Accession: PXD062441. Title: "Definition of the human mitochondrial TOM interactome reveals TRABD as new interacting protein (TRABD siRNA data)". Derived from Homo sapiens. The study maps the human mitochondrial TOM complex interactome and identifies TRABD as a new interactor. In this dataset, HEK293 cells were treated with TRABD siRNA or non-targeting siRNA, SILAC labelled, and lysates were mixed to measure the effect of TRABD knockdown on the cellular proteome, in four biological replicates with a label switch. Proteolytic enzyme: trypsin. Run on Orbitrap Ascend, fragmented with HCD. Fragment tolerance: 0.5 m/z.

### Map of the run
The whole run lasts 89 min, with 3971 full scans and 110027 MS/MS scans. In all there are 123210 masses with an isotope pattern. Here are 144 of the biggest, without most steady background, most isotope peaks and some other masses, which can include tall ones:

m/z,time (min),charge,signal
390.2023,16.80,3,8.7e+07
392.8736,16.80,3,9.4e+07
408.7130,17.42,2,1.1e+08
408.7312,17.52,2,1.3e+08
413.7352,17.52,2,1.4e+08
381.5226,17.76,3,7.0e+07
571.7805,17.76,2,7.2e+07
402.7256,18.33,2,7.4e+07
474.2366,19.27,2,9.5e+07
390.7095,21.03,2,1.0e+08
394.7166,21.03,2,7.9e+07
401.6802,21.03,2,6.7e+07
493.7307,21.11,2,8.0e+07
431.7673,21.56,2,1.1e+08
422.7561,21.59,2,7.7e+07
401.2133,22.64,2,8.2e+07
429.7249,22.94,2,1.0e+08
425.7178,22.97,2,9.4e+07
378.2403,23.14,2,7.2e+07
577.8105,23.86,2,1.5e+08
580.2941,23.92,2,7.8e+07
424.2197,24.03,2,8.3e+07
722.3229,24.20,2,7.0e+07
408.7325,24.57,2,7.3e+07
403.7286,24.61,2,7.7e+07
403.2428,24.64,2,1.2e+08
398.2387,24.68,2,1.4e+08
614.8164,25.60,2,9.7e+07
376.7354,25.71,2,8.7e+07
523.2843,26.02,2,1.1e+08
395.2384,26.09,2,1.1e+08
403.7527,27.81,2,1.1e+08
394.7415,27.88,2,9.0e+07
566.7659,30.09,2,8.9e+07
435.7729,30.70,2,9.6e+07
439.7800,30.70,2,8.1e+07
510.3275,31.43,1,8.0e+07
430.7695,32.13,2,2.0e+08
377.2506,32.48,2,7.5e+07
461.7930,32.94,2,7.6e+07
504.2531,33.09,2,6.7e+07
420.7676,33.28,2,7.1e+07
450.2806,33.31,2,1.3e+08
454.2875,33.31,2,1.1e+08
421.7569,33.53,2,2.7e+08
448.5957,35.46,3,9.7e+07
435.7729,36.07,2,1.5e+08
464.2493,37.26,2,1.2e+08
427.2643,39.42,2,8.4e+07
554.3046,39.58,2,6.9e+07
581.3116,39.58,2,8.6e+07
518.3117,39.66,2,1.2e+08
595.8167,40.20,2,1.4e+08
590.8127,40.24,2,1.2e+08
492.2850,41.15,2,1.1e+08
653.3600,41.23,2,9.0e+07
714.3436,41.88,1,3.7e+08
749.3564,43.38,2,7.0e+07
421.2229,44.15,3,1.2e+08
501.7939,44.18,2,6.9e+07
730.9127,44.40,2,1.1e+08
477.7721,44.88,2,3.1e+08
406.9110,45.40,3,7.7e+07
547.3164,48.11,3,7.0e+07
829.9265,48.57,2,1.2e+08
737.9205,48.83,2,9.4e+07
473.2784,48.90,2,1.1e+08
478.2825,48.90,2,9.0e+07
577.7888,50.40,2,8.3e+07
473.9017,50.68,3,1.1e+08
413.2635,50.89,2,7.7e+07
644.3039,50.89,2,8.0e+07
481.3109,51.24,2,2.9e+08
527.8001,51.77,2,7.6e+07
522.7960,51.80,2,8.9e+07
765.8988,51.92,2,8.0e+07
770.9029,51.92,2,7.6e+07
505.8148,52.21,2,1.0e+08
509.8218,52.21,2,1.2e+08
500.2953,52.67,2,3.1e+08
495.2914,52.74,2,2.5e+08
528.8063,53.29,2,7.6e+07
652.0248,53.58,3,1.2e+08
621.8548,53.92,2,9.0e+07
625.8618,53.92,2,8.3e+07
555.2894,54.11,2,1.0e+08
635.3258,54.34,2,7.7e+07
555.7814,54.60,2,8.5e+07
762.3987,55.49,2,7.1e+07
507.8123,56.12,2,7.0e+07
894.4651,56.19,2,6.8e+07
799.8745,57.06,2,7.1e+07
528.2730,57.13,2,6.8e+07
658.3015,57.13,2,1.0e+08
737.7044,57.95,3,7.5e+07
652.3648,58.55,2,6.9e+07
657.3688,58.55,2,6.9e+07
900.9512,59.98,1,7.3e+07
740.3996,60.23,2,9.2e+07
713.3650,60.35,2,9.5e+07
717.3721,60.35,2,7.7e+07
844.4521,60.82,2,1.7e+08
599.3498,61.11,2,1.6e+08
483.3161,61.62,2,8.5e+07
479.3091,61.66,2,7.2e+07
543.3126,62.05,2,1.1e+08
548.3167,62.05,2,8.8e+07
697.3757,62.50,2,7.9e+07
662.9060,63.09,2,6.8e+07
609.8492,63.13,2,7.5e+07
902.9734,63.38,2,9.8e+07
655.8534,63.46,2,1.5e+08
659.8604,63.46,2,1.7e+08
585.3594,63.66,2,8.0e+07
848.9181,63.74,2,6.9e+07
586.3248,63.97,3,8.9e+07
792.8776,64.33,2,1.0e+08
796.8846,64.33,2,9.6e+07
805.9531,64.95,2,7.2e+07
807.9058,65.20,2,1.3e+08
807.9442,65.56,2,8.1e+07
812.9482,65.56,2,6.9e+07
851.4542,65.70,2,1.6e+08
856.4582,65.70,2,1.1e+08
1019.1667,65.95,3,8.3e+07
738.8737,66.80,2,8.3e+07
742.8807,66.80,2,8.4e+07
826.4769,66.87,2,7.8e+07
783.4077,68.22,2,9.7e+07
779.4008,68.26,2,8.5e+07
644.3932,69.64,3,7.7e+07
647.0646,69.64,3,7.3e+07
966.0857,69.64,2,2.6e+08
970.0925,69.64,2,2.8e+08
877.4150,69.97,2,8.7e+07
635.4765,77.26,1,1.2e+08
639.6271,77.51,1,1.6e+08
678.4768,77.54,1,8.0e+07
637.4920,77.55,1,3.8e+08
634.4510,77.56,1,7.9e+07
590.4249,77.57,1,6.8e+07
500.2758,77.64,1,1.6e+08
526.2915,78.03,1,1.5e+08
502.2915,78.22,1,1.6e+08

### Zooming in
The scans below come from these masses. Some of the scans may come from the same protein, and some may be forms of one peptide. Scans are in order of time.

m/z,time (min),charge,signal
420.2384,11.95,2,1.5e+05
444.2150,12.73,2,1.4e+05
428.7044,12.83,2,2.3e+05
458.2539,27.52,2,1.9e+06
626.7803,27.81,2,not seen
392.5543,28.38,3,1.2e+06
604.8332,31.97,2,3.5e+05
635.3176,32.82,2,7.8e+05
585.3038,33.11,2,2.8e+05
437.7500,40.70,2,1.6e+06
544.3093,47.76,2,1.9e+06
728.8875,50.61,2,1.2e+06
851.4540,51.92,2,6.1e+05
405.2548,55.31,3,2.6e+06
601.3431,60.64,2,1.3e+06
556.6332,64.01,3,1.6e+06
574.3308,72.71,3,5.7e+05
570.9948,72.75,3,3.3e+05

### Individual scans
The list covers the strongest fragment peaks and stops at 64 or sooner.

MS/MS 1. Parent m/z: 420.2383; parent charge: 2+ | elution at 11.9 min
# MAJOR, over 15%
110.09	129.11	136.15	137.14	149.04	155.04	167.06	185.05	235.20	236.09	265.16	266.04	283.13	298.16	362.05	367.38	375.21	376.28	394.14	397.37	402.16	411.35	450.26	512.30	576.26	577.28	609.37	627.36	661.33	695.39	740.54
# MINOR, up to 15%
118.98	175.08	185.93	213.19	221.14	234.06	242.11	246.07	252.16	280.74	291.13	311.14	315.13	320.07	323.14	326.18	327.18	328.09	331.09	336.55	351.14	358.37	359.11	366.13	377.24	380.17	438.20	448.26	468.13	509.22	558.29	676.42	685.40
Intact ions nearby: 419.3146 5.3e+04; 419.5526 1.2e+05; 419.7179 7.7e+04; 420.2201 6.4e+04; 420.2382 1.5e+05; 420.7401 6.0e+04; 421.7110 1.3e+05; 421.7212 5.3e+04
Putative IDs: {"VIDTQQK[Label:13C(6)15N(2)]": 0.99}
From: Prefoldin subunit 1 (PFDN1, O60925)
Explained peaks: y1 (155.04), y2 (283.13), y4 (512.30), y5 (627.36), y6 (740.54), b2 (213.19), b3 (328.09), b6 (685.40), y1-H2O (137.14), y2-H2O (265.16), a2 (185.05)

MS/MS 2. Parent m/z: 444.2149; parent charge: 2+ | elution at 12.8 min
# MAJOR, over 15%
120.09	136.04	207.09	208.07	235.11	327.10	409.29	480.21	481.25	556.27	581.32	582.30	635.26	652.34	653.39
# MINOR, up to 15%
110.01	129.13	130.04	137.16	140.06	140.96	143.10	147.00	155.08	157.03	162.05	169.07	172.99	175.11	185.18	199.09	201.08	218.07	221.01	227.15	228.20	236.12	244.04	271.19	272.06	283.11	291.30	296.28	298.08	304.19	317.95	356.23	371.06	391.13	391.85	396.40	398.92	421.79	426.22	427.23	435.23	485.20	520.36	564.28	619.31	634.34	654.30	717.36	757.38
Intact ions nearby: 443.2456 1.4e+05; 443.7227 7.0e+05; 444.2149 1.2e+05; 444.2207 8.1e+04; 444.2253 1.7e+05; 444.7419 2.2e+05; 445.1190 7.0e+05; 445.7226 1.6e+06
Putative IDs: {"YAPAEGNR[Label:13C(6)15N(4)]": 0.99}
From: E3 ubiquitin-protein ligase UHRF1 (UHRF1, Q96T88)
Explained peaks: y1 (185.18), y3 (356.23), y4 (485.20), y5 (556.27), y6 (653.39), y6 2+ (327.10), b2 (235.11), a2 (207.09), a3 (304.19), p-H2O 2+ (435.23), y6 13C (654.30)

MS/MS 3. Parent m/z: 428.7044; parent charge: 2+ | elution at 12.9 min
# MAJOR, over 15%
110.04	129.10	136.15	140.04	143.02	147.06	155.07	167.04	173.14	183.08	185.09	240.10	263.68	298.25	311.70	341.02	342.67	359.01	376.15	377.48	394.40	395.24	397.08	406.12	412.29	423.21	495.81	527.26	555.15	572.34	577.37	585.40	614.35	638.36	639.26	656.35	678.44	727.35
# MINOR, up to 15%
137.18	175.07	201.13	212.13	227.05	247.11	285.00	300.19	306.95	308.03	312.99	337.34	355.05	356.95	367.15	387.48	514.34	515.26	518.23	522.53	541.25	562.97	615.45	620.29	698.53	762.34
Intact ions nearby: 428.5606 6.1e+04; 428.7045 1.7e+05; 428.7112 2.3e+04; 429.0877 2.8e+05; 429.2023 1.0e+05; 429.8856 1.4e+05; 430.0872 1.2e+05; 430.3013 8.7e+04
Putative IDs: {"EAEDNIR[Label:13C(6)15N(4)]": 0.99}
From: Prefoldin subunit 1 (PFDN1, O60925)
Explained peaks: y1 (185.09), y2 (298.25), y3 (412.29), y4 (527.26), y5 (656.35), y6 (727.35), b2 (201.13), y3-NH3 (395.24), b2-H2O (183.08), a2 (173.14)

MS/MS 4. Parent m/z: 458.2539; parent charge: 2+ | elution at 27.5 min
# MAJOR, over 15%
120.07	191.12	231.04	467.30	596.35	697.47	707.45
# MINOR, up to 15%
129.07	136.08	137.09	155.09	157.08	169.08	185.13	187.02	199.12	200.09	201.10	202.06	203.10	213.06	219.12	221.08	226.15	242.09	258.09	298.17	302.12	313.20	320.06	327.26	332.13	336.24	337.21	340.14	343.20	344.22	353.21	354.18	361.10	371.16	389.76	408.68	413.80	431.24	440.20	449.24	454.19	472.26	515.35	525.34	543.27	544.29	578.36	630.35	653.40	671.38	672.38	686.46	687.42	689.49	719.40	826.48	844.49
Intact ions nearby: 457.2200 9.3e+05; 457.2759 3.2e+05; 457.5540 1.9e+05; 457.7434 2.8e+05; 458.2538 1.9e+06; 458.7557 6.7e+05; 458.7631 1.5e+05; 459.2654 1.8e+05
Putative IDs: {"AFTELQAK[Label:13C(6)15N(2)]": 0.99}
From: Prefoldin subunit 1 (PFDN1, O60925)
Explained peaks: y1 (155.09), y2 (226.15), y3 (354.18), y4 (467.30), y5 (596.35), y6 (697.47), y7 (844.49), b2 (219.12), y1-H2O (137.09), y3-H2O (336.24), y3-NH3 (337.21), y5-H2O (578.36), y7-H2O (826.48), y7-H2O 2+ (413.80), b2-H2O (201.10), b3-H2O (302.12), b4-H2O (431.24), a2 (191.12), immonium F (120.07)

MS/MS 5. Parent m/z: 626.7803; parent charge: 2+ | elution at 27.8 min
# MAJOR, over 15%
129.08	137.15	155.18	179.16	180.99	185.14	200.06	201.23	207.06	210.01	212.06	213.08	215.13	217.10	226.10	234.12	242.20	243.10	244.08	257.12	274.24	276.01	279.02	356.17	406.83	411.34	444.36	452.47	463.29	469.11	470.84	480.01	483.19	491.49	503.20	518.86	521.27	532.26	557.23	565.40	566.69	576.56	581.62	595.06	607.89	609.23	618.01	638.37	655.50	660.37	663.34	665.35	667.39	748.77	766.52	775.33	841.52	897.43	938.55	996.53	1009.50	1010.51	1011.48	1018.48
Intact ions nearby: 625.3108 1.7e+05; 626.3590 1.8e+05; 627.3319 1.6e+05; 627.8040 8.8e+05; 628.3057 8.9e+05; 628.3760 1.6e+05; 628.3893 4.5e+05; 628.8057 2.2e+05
Putative IDs: {"[Carbamidomethyl]-AQVFSC[Carbamidomethyl]PAC[Carbamidomethyl]R": 0.40}
From: E3 ubiquitin-protein ligase UHRF1 (UHRF1, Q96T88) (or a close relative), if the peptide is right
Explained peaks: y5 (663.34), y7 (897.43), y8 (996.53), b1 (129.08), b2 (257.12), b3 (356.17), y4 or b4 (503.20), p-H2O 2+ (618.01)

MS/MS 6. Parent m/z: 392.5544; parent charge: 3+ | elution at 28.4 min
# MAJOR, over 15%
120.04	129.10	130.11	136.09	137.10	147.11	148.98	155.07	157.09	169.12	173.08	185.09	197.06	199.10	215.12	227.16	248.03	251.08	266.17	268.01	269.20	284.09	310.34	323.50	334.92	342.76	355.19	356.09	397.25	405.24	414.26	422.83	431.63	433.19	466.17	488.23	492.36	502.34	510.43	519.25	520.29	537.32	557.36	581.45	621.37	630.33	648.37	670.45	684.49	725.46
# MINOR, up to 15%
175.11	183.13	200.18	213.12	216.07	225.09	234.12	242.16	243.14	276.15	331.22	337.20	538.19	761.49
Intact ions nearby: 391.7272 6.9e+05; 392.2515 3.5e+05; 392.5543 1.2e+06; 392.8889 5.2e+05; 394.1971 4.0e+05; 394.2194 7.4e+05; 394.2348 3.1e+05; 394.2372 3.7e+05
Putative IDs: {"EAIHSQLLEK[Label:13C(6)15N(2)]": 0.99}
From: Prefoldin subunit 1 (PFDN1, O60925)
Explained peaks: y1 (155.07), y2 (284.09), y3 (397.25), y3 2+ (199.10), y4 (510.43), y6 (725.46), y7 2+ (431.63), y8 2+ (488.23), y1-H2O (137.10), y4-H2O (492.36), b2-H2O (183.13), b4-H2O (433.19), a2 (173.08)

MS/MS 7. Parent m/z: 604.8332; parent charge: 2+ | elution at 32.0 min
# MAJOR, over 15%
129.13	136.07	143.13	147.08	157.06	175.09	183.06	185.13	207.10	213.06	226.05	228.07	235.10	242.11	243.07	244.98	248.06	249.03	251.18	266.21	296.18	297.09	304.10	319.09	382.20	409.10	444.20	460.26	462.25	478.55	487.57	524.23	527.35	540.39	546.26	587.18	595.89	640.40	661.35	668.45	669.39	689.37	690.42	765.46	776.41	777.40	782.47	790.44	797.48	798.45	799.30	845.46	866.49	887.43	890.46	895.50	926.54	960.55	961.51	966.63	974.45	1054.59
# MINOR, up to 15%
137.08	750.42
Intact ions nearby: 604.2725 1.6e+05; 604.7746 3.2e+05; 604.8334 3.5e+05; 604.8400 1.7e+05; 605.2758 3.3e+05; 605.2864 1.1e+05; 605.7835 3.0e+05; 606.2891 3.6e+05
Putative IDs: {"QNALLEQQVR[Label:13C(6)15N(4)]": 0.99}
From: Protein max (MAX, P61244)
Explained peaks: y1 (185.13), y5 (669.39), y6 (782.47), y7 (895.50), y8 (966.63), b2 (243.07), b7 (797.48), y2-H2O (266.21), y6-NH3 (765.46), b2-NH3 (226.05), b3-H2O (296.18), y4 or b5 (540.39), p-H2O 2+ (595.89)

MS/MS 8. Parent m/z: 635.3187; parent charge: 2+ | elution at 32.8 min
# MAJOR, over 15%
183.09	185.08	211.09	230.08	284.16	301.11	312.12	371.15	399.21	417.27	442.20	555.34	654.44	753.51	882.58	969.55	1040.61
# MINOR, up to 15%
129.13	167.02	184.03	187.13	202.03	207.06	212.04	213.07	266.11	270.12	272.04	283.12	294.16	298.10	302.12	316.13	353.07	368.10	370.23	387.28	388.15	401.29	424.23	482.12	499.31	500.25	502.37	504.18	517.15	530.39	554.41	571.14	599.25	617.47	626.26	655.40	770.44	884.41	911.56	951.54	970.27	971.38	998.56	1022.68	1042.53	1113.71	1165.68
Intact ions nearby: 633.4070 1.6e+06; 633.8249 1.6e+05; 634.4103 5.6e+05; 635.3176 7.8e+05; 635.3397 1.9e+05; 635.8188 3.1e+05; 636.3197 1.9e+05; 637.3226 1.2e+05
Putative IDs: {"NDASEVVLAGER[Label:13C(6)15N(4)]": 0.99}
From: E3 ubiquitin-protein ligase UHRF1 (UHRF1, Q96T88)
Explained peaks: y1 (185.08), y4 (442.20), y5 (555.34), y6 (654.44), y7 (753.51), y8 (882.58), y9 (969.55), y10 (1040.61), b2 (230.08), b3 (301.11), b4 (388.15), b5 (517.15), y4-H2O (424.23), y9-H2O (951.54), y10-H2O (1022.68), b2-NH3 (213.07), b3-H2O (283.12), b3-NH3 (284.16), b4-H2O (370.23), b5-H2O (499.31), b6-NH3 (599.25), a2 (202.03), b4-NH3 or y3 (371.15), p-H2O 2+ (626.26), y6 13C (655.40)

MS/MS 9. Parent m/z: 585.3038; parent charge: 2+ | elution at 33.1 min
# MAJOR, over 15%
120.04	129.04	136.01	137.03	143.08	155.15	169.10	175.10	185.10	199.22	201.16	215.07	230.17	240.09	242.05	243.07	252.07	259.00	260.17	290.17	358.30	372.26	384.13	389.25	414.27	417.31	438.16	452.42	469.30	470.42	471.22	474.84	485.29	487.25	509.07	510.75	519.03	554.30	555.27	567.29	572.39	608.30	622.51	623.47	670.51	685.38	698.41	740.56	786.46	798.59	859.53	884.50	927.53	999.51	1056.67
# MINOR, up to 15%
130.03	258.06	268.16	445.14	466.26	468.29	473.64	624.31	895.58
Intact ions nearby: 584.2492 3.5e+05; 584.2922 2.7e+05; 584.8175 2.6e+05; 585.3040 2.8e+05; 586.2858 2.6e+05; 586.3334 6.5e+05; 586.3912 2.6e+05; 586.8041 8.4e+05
Putative IDs: {"IEELLSGENR[Label:13C(6)15N(4)]": 0.99}
From: Probable ATP-dependent RNA helicase DDX56 (DDX56, Q9NY93)
Explained peaks: y1 (185.10), y5 (572.39), y6 (685.38), y7 (798.59), y8 (927.53), y9 (1056.67), b2 (243.07), b3 (372.26), y5-H2O (554.30), y5-NH3 (555.27), a2 (215.07), y4-NH3 or b4-NH3 (468.29), y4 or b4 (485.29)

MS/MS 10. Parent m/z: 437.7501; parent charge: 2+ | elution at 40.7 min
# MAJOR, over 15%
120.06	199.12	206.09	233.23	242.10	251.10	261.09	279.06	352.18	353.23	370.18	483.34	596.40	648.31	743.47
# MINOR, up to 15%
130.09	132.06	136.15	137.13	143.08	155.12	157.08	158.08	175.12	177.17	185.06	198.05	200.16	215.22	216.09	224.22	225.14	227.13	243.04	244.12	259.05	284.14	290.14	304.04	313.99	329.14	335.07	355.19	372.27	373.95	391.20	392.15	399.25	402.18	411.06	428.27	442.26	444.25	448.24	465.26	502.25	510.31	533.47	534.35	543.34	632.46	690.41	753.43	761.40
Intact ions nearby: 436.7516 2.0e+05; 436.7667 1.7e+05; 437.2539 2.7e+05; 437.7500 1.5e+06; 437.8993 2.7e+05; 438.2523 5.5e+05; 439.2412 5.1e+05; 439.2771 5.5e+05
Putative IDs: {"MFILQSK[Label:13C(6)15N(2)]": 0.98}
From: Prefoldin subunit 1 (PFDN1, O60925) (or a close relative)
Explained peaks: y1 (155.12), y2 (242.10), y3 (370.18), y4 (483.34), y5 (596.40), y6 (743.47), y6 2+ (372.27), b2 (279.06), b3 (392.15), y1-H2O (137.13), y2-H2O (224.22), y3-H2O (352.18), y3-NH3 (353.23), y4-H2O (465.26), y4-H2O 2+ (233.23), b2-H2O (261.09), a2 (251.10), immonium F (120.06)

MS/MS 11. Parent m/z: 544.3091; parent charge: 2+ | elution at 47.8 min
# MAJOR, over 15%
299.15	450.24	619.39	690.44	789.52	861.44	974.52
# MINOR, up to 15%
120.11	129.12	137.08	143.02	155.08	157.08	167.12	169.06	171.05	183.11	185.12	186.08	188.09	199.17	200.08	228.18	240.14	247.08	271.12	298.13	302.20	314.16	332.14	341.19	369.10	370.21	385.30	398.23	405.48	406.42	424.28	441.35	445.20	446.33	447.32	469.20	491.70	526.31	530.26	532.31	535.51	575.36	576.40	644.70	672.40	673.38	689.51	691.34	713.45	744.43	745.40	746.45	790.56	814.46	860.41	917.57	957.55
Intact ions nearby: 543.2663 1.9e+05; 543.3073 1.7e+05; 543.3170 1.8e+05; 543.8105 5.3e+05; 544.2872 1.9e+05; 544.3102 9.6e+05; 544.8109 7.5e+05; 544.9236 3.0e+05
Putative IDs: {"LGQVASSLFR[Label:13C(6)15N(4)]": 0.99}
From: RNA-binding protein 34 (RBM34, P42696)
Explained peaks: y1 (185.12), y2 (332.14), y3 (445.20), y4 (532.31), y5 (619.39), y6 (690.44), y7 (789.52), y8 (917.57), y9 (974.52), b2 (171.05), b3 (299.15), b4 (398.23), b5 (469.20), y1-H2O (167.12), y2-H2O (314.16), y6-H2O (672.40), y8-H2O 2+ (450.24), y9-NH3 (957.55), a2 (143.02), a3 (271.12), a4 (370.21), immonium F (120.11), y6 13C (691.34), y7 13C (790.56)

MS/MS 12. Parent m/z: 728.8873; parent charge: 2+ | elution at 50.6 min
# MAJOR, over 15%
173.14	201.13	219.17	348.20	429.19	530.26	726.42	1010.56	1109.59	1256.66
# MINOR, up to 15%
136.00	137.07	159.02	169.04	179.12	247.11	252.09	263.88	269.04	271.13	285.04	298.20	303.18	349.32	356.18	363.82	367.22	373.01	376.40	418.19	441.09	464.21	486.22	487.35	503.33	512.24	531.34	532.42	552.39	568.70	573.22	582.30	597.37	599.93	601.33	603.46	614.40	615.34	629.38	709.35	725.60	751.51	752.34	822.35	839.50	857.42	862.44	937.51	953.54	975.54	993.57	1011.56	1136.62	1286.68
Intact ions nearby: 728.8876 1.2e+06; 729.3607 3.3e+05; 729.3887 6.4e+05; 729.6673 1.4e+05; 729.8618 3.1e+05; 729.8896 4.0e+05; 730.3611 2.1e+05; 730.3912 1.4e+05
Putative IDs: {"TVFVGNLPVTC[Carbamidomethyl]NK[Label:13C(6)15N(2)]": 0.99}
From: RNA-binding protein 34 (RBM34, P42696)
Explained peaks: y2 (269.04), y3 (429.19), y4 (530.26), y5 (629.38), y6 (726.42), y6 2+ (363.82), y7 (839.50), y8 (953.54), y9 (1010.56), y10 (1109.59), y11 (1256.66), b2 (201.13), b3 (348.20), y2-NH3 (252.09), y4-H2O (512.24), y6-NH3 (709.35), y7-NH3 (822.35), y9-NH3 (993.57), b5-H2O (486.22), b6-NH3 (601.33), a2 (173.14), y4 13C (531.34)

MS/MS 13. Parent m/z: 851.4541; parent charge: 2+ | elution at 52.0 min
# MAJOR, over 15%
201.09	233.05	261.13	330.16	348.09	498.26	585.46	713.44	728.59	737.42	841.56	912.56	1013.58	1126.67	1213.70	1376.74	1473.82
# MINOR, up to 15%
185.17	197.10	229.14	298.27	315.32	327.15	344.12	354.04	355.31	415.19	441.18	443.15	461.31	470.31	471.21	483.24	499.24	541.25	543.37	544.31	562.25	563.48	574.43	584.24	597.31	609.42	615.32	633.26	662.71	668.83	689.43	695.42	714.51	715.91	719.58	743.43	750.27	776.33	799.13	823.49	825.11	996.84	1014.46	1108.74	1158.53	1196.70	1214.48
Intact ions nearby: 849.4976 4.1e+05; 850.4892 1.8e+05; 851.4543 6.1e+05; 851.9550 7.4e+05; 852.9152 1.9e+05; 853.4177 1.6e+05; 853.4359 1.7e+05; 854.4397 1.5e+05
Putative IDs: {"VEPYSLTAQQSSLIR[Label:13C(6)15N(4)]": 0.99}
From: E3 ubiquitin-protein ligase UHRF1 (UHRF1, Q96T88)
Explained peaks: y1 (185.17), y4 (498.26), y5 (585.46), y6 (713.44), y7 (841.56), y8 (912.56), y9 (1013.58), y10 (1126.67), y11 (1213.70), y12 (1376.74), y13 (1473.82), y13 2+ (737.42), b2 (229.14), b6 (689.43), y6-H2O (695.42), y7-H2O (823.49), y10-H2O (1108.74), y11-NH3 (1196.70), y13-H2O 2+ (728.59), b4-H2O (471.21), a2 (201.09), a4 (461.31), y4 13C (499.24), y6 13C (714.51), y9 13C (1014.46)

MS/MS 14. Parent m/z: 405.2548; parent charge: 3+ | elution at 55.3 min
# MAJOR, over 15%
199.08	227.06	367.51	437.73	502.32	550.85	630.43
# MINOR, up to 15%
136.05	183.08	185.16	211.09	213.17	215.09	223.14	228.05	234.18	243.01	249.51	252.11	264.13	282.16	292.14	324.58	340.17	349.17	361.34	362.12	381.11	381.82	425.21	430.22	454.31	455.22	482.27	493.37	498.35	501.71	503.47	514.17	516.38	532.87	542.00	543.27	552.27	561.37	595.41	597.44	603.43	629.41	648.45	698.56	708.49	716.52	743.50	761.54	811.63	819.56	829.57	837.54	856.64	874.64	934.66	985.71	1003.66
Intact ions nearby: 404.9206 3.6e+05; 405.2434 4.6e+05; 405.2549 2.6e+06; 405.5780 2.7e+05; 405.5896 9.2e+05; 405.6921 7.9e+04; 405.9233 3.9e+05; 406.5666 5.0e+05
Putative IDs: {"NILLEEKVKK": 0.80}
From: Centrosomal protein of 290 kDa (CEP290, O15078), if the peptide is right
Explained peaks: y4 (502.32), y6 2+ (381.11), y7 2+ (437.73), y9 2+ (550.85), y9 3+ (367.51), b4 (454.31), y6-NH3 (743.50), b4 13C (455.22), y4 13C (503.47)

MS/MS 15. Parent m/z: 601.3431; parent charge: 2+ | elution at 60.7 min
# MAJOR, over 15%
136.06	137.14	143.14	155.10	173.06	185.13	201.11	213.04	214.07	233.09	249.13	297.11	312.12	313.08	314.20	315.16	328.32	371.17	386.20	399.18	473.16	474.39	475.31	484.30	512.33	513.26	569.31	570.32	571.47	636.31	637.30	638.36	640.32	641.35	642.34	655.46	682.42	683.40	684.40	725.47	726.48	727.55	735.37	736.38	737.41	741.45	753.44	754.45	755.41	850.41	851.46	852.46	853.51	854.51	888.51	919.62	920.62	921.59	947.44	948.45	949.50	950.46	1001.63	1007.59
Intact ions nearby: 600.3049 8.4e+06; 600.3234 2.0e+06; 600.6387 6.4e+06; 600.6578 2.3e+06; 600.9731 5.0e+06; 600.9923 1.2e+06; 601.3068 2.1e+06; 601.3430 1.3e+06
Putative IDs: {"SLLFVNTLER[Label:13C(6)15N(4)]": 0.85}
From: Probable ATP-dependent RNA helicase DDX56 (DDX56, Q9NY93)
Explained peaks: y1 (185.13), y5 (642.34), y6 (741.45), y6 2+ (371.17), y7 (888.51), y8 (1001.63), b2 (201.11), a2 (173.06), y2-NH3 or b3-NH3 (297.11), y2 or b3 (314.20)

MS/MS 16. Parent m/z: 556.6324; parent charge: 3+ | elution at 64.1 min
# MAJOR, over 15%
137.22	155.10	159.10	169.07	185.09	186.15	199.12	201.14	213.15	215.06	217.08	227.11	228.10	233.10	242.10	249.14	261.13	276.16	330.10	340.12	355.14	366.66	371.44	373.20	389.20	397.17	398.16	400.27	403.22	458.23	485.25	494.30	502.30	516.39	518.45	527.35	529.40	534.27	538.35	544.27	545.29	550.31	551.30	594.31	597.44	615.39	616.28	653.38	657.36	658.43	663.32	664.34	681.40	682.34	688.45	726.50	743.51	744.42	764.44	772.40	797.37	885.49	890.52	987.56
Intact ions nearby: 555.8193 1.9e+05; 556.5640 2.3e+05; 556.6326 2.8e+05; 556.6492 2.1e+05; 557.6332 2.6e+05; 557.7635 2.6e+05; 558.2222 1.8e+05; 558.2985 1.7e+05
Putative IDs: {"DR[Label:13C(6)15N(4)]PASGSPFQLFLSK[Label:13C(6)15N(2)]": 0.99}
From: E3 ubiquitin-protein ligase UHRF1 (UHRF1, Q96T88)
Explained peaks: y1 (155.10), y2 (242.10), y3 (355.14), y4 (502.30), y5 (615.39), y6 (743.51), y7 (890.52), y8 (987.56), y8 2+ (494.30), b6 (594.31), b7 (681.40), b10 2+ (527.35), b12 2+ (657.36), y4-NH3 or y8-H2O 2+ (485.25), b10-H2O 2+ or y14 3+ (518.45), b7 13C (682.34), y6 13C (744.42)

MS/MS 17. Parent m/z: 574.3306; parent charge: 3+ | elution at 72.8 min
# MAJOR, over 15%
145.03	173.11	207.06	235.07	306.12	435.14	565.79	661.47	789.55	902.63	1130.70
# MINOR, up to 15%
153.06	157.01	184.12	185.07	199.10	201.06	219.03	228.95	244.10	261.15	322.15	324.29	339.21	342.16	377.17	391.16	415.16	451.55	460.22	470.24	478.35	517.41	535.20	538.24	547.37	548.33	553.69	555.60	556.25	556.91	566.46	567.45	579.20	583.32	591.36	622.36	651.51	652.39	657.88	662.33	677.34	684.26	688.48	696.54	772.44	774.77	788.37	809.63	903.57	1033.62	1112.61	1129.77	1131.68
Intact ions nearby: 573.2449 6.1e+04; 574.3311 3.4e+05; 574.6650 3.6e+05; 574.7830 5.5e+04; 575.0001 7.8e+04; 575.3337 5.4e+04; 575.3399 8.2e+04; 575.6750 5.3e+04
Putative IDs: {"TAAYAIPMLQLLLHR[Label:13C(6)15N(4)]": 0.99}
From: Probable ATP-dependent RNA helicase DDX56 (DDX56, Q9NY93)
Explained peaks: y1 (185.07), y2 (322.15), y3 (435.14), y4 (548.33), y5 (661.47), y6 (789.55), y7 (902.63), y8 (1033.62), y8 2+ (517.41), y9 (1130.70), y9 2+ (565.79), y10 2+ (622.36), y11 2+ (657.88), b2 (173.11), b3 (244.10), b5 (478.35), b6 (591.36), b7 (688.48), y6-NH3 (772.44), b5-H2O (460.22), a2 (145.03), y5 13C (662.33), y7 13C (903.57), y9 13C (1131.68)

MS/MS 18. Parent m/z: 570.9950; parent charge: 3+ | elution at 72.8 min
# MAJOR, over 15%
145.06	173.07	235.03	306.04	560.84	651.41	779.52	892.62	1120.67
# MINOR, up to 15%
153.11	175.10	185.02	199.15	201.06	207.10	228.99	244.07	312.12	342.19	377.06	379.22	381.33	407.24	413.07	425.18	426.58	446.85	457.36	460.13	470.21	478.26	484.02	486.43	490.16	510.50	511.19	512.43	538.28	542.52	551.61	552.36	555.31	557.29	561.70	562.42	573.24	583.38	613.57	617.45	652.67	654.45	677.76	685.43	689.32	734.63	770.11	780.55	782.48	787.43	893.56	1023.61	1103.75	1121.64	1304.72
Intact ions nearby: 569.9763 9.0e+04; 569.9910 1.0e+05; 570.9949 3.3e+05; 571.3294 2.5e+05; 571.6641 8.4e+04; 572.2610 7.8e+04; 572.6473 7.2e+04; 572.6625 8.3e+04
Compared with scan 17, the neutral mass is about 10.01 Da lighter. Recurring here: that scan's b2, b3 and b5. Shifted by that mass: that scan's y1 to 175.10, y2 to 312.12, y3 to 425.18, y4 to 538.28, y5 to 651.41.
Putative IDs: {"TAAYAIPMLQLLLHR": 0.99}
From: Probable ATP-dependent RNA helicase DDX56 (DDX56, Q9NY93)
Explained peaks: y1 (175.10), y2 (312.12), y3 (425.18), y4 (538.28), y5 (651.41), y6 (779.52), y7 (892.62), y7 2+ (446.85), y8 (1023.61), y8 2+ (512.43), y9 (1120.67), y9 2+ (560.84), y10 2+ (617.45), y11 (1304.72), y11 2+ (652.67), y12 2+ (734.63), y13 2+ (770.11), b2 (173.07), b3 (244.07), b5 (478.26), b5-H2O (460.13), b6-H2O (573.24), a2 (145.06), a4 (379.22), y6 13C (780.55), y7 13C (893.56), y9 13C (1121.64)

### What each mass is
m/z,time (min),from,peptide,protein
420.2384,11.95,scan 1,VIDTQQK[Label:13C(6)15N(2)],PFDN1
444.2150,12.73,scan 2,YAPAEGNR[Label:13C(6)15N(4)],UHRF1
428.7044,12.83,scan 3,EAEDNIR[Label:13C(6)15N(4)],PFDN1
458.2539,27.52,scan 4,AFTELQAK[Label:13C(6)15N(2)],PFDN1
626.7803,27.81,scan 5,[Carbamidomethyl]-AQVFSC[Carbamidomethyl]PAC[Carbamidomethyl]R (only a guess),"UHRF1 (or a close relative), if the peptide is right"
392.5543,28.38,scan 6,EAIHSQLLEK[Label:13C(6)15N(2)],PFDN1
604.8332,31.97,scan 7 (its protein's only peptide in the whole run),QNALLEQQVR[Label:13C(6)15N(4)],MAX (rests on one peptide)
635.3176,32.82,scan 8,NDASEVVLAGER[Label:13C(6)15N(4)],UHRF1
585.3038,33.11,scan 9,IEELLSGENR[Label:13C(6)15N(4)],DDX56
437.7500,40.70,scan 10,MFILQSK[Label:13C(6)15N(2)],PFDN1 (or a close relative)
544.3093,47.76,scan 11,LGQVASSLFR[Label:13C(6)15N(4)],RBM34
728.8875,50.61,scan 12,TVFVGNLPVTC[Carbamidomethyl]NK[Label:13C(6)15N(2)],RBM34
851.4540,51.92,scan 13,VEPYSLTAQQSSLIR[Label:13C(6)15N(4)],UHRF1
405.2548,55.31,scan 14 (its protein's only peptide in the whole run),NILLEEKVKK (uncertain),"CEP290, if the peptide is right (rests on one peptide)"
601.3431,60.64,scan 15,SLLFVNTLER[Label:13C(6)15N(4)],DDX56
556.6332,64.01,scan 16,DR[Label:13C(6)15N(4)]PASGSPFQLFLSK[Label:13C(6)15N(2)],UHRF1
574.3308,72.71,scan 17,TAAYAIPMLQLLLHR[Label:13C(6)15N(4)],DDX56
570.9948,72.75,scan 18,TAAYAIPMLQLLLHR,DDX56

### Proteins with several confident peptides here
- Scans 1, 3, 4, 6 and 10: 5 peptides of Prefoldin subunit 1 (PFDN1, O60925). These scans cover residues 12-26, 67-83 and 107-113 of its 122 residues. 1 of the peptides could also come from a close relative.
- Scans 2, 8, 13 and 16: 4 peptides of E3 ubiquitin-protein ligase UHRF1 (UHRF1, Q96T88). These scans cover residues 365-376, 547-554, 671-685 and 703-717 of its 793 residues. Scan 5 may belong here too.
- Scans 9, 15, 17 and 18: 3 peptides of Probable ATP-dependent RNA helicase DDX56 (DDX56, Q9NY93). These scans cover residues 58-72, 261-270 and 400-409 of its 547 residues.
- Scans 11 and 12: 2 peptides of RNA-binding protein 34 (RBM34, P42696). These scans cover residues 35-44 and 186-198 of its 430 residues.